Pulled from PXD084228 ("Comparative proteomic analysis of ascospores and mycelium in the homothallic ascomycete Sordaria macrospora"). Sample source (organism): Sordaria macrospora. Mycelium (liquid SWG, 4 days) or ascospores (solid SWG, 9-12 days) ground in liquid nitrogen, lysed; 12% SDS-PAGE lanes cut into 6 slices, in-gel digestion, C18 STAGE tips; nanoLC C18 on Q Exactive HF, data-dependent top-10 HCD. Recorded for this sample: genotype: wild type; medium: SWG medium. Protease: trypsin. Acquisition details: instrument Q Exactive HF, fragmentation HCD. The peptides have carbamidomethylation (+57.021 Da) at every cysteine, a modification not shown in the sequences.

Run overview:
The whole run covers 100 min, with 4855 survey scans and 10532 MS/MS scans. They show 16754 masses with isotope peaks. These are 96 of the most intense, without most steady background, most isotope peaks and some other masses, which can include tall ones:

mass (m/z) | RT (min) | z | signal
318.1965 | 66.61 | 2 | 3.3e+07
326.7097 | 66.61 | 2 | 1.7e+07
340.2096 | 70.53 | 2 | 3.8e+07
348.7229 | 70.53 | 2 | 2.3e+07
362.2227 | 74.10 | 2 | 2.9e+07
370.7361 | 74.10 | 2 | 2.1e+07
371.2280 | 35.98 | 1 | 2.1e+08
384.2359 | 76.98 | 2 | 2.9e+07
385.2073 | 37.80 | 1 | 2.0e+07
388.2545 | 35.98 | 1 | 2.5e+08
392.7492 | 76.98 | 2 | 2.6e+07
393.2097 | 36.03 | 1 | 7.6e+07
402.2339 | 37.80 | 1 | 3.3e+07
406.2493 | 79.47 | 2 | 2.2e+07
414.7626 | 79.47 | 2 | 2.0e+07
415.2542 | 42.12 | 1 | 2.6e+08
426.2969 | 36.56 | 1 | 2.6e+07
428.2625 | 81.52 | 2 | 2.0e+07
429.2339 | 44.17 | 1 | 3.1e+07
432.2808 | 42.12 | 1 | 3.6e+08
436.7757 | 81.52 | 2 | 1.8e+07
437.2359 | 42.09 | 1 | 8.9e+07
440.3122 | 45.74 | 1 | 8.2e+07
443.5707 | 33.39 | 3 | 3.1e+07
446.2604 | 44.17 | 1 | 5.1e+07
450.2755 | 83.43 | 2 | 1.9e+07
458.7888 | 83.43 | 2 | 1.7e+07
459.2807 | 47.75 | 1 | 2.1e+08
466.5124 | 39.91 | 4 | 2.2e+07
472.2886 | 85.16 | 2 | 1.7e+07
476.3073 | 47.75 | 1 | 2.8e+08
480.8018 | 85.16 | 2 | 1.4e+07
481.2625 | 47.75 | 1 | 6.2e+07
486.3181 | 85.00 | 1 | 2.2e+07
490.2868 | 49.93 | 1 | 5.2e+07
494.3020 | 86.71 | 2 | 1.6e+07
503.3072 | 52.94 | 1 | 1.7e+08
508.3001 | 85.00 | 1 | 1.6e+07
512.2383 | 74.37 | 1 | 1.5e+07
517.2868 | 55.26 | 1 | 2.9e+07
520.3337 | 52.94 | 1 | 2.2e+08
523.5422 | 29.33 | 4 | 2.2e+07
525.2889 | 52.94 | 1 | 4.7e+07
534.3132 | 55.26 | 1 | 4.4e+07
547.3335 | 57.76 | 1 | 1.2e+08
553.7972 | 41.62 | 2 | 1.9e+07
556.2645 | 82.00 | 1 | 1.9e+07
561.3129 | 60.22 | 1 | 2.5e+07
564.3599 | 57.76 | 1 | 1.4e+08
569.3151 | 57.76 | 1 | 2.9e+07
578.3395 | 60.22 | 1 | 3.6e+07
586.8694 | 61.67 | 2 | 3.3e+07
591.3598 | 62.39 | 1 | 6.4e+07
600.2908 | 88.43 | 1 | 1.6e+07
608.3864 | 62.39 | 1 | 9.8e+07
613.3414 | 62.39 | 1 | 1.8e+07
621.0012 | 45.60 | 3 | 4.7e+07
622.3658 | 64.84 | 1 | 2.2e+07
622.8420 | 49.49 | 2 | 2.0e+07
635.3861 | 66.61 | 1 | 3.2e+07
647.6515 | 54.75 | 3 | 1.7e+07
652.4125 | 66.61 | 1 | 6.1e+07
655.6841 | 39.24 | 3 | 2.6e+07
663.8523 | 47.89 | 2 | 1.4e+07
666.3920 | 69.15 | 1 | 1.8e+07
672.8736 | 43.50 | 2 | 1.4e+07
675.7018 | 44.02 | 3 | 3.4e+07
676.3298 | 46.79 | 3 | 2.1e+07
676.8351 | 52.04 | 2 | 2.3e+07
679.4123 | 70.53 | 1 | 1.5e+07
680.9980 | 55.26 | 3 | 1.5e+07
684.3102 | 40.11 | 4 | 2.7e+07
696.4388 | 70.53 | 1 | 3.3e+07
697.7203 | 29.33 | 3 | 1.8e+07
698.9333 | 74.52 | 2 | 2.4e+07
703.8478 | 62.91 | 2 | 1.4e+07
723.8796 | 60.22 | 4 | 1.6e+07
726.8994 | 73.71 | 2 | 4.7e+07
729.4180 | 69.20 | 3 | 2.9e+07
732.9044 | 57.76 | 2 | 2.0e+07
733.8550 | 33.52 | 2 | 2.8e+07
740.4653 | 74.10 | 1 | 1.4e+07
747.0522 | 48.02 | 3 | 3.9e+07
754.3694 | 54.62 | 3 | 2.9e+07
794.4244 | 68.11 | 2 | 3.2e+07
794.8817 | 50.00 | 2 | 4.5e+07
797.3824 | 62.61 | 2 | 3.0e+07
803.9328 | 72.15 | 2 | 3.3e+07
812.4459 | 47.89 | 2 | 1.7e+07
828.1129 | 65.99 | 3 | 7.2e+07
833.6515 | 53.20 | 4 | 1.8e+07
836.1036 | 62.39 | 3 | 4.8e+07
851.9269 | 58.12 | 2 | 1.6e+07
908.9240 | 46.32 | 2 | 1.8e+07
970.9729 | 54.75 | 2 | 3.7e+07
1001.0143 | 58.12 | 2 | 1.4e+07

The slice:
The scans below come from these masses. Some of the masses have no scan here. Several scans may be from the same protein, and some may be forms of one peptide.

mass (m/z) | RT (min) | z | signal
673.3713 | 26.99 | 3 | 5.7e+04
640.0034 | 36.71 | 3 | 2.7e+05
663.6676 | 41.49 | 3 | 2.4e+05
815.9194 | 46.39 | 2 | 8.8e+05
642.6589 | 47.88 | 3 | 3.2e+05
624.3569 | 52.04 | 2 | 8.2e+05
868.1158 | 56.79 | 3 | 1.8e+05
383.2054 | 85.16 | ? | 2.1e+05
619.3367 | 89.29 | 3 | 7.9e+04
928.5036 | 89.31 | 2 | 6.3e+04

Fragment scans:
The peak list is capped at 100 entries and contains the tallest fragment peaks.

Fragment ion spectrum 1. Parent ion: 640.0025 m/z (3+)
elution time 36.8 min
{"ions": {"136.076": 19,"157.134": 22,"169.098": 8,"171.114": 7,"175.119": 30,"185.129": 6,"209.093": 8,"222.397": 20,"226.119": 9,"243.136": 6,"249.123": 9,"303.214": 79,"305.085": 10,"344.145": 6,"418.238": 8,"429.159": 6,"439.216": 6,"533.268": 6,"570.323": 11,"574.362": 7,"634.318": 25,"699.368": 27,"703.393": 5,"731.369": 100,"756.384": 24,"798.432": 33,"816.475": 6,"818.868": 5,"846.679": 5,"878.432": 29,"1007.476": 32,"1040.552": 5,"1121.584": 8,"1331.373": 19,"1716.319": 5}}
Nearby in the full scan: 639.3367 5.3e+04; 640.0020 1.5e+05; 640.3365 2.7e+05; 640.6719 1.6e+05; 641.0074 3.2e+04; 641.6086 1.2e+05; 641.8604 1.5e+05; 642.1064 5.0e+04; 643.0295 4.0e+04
Identified fragments:
| m/z | ion |
|---|---|
| 175.119 | y1 |
| 303.214 | y2 |
| 418.238 | y3 |
| 533.268 | y4 |
| 634.318 | y5 |
| 731.369 | y6 |
| 878.432 | y7 |
| 1007.476 | y8 |
| 570.323 | b5 |
| 699.368 | b6 |
| 798.432 | b7 |
| 1040.552 | b9 |
| 226.119 | b2-NH3 |
| 243.136 | int. IE |
| 344.145 | int. DVE |
| 429.159 | int. PTDD |
Best candidate: NKIDVEVIEFPTDDKR
Confidence: very high
Close rivals: -

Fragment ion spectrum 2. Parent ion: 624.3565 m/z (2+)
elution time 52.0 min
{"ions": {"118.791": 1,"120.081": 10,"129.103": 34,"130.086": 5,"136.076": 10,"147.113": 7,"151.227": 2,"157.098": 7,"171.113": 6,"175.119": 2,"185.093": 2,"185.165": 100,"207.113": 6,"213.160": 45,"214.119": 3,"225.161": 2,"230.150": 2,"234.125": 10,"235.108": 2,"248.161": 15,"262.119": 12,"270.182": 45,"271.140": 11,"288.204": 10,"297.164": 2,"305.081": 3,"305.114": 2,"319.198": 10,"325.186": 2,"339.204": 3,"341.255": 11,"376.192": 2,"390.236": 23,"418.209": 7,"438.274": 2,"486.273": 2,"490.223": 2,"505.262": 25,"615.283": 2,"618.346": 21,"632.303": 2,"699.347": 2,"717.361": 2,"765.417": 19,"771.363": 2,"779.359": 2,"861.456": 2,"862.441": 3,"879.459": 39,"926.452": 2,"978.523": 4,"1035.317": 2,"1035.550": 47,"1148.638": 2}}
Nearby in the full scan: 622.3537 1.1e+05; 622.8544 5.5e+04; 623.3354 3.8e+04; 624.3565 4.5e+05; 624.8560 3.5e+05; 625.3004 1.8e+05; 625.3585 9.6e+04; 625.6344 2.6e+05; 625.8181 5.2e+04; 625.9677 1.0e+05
Identified fragments:
| m/z | ion |
|---|---|
| 147.113 | y1 |
| 248.161 | y2 |
| 319.198 | y3 |
| 390.236 | y4 |
| 505.262 | y5 |
| 618.346 | y6 |
| 765.417 | y7 |
| 879.459 | y8 |
| 978.523 | y9 |
| 1035.550 | y10 |
| 1148.638 | y11 |
| 213.160 | b2 |
| 270.182 | b3 |
| 129.103 | y1-H2O |
| 130.086 | y1-NH3 |
| 230.150 | y2-H2O |
| 185.165 | a2 |
| 157.098 | int. GV |
| 171.113 | int. LG |
| 214.119 | int. VN |
| 234.125 | int. NF-CO |
| 262.119 | int. NF |
| 271.140 | int. GVN |
| 418.209 | int. GVNF |
| 120.081 | immonium F |
Best candidate: VLGVNFIDAATK
Confidence: very high
Close rivals: -

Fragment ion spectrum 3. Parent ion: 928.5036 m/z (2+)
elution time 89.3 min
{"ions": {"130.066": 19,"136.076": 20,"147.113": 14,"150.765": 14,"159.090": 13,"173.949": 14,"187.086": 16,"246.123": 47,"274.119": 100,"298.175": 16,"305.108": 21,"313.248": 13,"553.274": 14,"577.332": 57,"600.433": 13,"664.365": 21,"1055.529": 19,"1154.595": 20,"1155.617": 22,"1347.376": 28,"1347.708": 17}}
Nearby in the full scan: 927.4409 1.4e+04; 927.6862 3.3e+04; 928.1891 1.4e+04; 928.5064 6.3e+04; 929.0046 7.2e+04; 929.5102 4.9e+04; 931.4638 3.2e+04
Identified fragments:
| m/z | ion |
|---|---|
| 147.113 | y1 |
| 577.332 | y5 |
| 664.365 | y6 |
| 1055.529 | y9 |
| 1154.595 | y10 |
| 274.119 | b2 |
| 246.123 | a2 |
| 298.175 | int. LSP |
| 136.076 | immonium Y |
| 159.090 | immonium W |
Best candidate: SWLTTIVDYLSPLGYK
Confidence: high
Close rivals: -

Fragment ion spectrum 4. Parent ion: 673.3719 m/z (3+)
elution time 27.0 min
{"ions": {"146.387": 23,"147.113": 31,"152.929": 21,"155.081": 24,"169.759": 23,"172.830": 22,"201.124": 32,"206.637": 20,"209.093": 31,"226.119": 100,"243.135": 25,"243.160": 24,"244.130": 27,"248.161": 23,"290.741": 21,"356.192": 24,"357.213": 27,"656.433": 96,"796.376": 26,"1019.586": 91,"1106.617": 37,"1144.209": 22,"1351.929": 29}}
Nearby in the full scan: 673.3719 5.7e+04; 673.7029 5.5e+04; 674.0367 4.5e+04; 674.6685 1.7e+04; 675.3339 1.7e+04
Identified fragments:
| m/z | ion |
|---|---|
| 147.113 | y1 |
| 248.161 | y2 |
| 656.433 | y6 |
| 1019.586 | y9 |
| 1106.617 | y10 |
| 244.130 | b2 |
| 357.213 | b3 |
| 226.119 | b2-H2O |
| 796.376 | b8-NH3 |
| 243.135 | int. LE |
| 356.192 | int. AANV |
Best candidate: DKLEAAANVSPEHPVVITK
Confidence: high
Close rivals: -

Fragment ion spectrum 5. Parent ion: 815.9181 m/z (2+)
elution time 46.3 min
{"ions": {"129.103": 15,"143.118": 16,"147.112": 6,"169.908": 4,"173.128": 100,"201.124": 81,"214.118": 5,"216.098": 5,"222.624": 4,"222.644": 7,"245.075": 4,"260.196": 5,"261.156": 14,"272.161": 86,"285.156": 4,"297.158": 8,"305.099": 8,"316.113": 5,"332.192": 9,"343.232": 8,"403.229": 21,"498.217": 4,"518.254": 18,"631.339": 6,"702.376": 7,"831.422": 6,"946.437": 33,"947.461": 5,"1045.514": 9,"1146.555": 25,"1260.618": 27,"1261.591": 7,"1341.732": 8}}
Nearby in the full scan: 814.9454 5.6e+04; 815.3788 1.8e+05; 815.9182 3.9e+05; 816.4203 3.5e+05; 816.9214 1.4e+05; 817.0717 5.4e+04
Identified fragments:
| m/z | ion |
|---|---|
| 147.112 | y1 |
| 261.156 | y2 |
| 332.192 | y3 |
| 403.229 | y4 |
| 518.254 | y5 |
| 631.339 | y6 |
| 702.376 | y7 |
| 831.422 | y8 |
| 946.437 | y9 |
| 1045.514 | y10 |
| 1146.555 | y11 |
| 1260.618 | y12 |
| 201.124 | b2 |
| 272.161 | b3 |
| 129.103 | y1-H2O |
| 173.128 | a2 |
| 214.118 | int. VN |
| 216.098 | int. NT |
| 245.075 | int. DE |
| 285.156 | int. AVN |
| 316.113 | int. DEA |
Best candidate: SIAVNTVDEALDAANK
Confidence: very high
Close rivals: -

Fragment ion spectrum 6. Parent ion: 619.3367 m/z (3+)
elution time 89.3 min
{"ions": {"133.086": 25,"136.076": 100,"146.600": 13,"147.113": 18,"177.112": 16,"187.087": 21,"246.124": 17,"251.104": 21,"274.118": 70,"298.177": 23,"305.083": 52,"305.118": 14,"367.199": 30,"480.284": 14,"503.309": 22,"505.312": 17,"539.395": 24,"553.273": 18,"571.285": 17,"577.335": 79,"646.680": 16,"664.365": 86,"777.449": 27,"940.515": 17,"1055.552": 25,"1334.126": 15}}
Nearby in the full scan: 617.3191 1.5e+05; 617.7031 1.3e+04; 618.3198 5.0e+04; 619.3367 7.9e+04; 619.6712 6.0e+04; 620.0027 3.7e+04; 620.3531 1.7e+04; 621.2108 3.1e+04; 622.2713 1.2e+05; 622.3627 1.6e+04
Same neutral mass as scan 3, at another charge and at about the same time. Recurring here: scan 3's b2, y1, y5, y6 and y9.
Identified fragments:
| m/z | ion |
|---|---|
| 147.113 | y1 |
| 367.199 | y3 |
| 480.284 | y4 |
| 577.335 | y5 |
| 664.365 | y6 |
| 777.449 | y7 |
| 940.515 | y8 |
| 1055.552 | y9 |
| 274.118 | b2 |
| 571.285 | b5-H2O |
| 246.124 | a2 |
| 298.177 | int. LSP |
| 136.076 | immonium Y |
Best candidate: SWLTTIVDYLSPLGYK
Confidence: very high
Close rivals: -

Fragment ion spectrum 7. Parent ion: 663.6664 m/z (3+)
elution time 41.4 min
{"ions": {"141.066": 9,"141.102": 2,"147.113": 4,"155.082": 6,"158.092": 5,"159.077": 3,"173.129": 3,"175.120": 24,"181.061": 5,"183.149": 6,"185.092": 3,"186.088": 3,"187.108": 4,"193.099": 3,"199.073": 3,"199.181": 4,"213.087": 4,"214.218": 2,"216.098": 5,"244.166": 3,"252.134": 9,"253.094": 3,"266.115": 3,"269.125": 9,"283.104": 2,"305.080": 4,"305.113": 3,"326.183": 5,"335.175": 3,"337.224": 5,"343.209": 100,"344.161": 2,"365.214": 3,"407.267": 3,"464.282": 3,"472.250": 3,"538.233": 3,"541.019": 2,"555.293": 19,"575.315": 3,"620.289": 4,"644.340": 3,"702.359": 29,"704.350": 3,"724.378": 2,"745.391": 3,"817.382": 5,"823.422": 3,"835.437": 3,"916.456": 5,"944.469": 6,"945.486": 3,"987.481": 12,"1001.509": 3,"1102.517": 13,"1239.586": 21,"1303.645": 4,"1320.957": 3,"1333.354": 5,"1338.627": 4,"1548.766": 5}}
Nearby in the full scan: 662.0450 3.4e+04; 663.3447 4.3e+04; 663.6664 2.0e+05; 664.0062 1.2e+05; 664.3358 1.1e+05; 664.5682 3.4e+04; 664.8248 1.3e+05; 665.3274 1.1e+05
Identified fragments:
| m/z | ion |
|---|---|
| 175.120 | y1 |
| 343.209 | y3 |
| 555.293 | y5 |
| 702.359 | y6 |
| 817.382 | y7 |
| 916.456 | y8 |
| 987.481 | y9 |
| 1102.517 | y10 |
| 1239.586 | y11 |
| 620.289 | y11++ |
| 1338.627 | y12 |
| 1548.766 | y14 |
| 823.422 | y15++ |
| 159.077 | b2 |
| 344.161 | b4 |
| 158.092 | y1-NH3 |
| 326.183 | y3-NH3 |
| 141.066 | b2-H2O |
| 269.125 | b3-H2O |
| 155.082 | int. GP |
| 185.092 | int. PD-CO |
| 186.088 | int. QG |
| 213.087 | int. PD |
| 216.098 | int. SQ |
| 252.134 | int. GPP |
| 253.094 | int. HD |
| 407.267 | int. PPIV |
Best candidate: ASQGPPIVHDAVDFPDPAR
Confidence: very high
Close rivals: -

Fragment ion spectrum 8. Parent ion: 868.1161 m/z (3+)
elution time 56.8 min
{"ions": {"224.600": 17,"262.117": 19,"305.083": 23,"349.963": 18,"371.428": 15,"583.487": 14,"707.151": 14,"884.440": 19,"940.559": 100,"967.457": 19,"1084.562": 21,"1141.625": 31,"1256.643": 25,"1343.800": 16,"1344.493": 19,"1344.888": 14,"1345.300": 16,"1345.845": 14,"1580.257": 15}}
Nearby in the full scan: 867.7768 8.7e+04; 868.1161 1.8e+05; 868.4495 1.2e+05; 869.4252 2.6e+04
Identified fragments:
| m/z | ion |
|---|---|
| 940.559 | y8 |
| 1141.625 | y10 |
| 1256.643 | y11 |
| 884.440 | b8 |
| 1084.562 | b10 |
| 967.457 | b9-H2O |
| 262.117 | int. NF |
Best candidate: NSNRPPAFTVNFDSNPNLNLTLR via the M+1 peak
Confidence: low
Close rivals: -

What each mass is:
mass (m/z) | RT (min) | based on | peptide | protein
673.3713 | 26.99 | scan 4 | DKLEAAANVSPEHPVVITK | Carbamoyl phosphate synthase arginine-specific large chain, mitochondrial (A0A8S9A1H8)
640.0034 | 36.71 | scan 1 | NKIDVEVIEFPTDDKR | Carbamoyl phosphate synthase arginine-specific large chain, mitochondrial (A0A8S9A1H8)
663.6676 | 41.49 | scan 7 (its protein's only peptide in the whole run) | ASQGPPIVHDAVDFPDPAR | SKT5 protein (A0A8S9A2K7) (rests on one peptide)
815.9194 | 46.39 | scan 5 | SIAVNTVDEALDAANK | Carbamoyl phosphate synthase arginine-specific large chain, mitochondrial (A0A8S9A1H8)
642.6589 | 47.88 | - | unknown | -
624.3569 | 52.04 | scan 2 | VLGVNFIDAATK | Carbamoyl phosphate synthase arginine-specific large chain, mitochondrial (A0A8S9A1H8)
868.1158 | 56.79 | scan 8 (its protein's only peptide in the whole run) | NSNRPPAFTVNFDSNPNLNLTLR via the M+1 peak (uncertain) | SKT5 protein (A0A8S9A2K7), if the peptide is right (rests on one peptide)
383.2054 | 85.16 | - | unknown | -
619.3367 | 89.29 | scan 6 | SWLTTIVDYLSPLGYK | Carbamoyl phosphate synthase arginine-specific large chain, mitochondrial (A0A8S9A1H8)
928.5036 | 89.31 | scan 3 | SWLTTIVDYLSPLGYK | Carbamoyl phosphate synthase arginine-specific large chain, mitochondrial (A0A8S9A1H8)

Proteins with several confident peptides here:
- Scans 1, 2, 3, 4, 5 and 6: 5 peptides of Carbamoyl phosphate synthase arginine-specific large chain, mitochondrial (SMACR_04331, A0A8S9A1H8). These scans cover residues 193-208, 774-792, 900-911, 1000-1015 and 1033-1048 of its 1131 residues.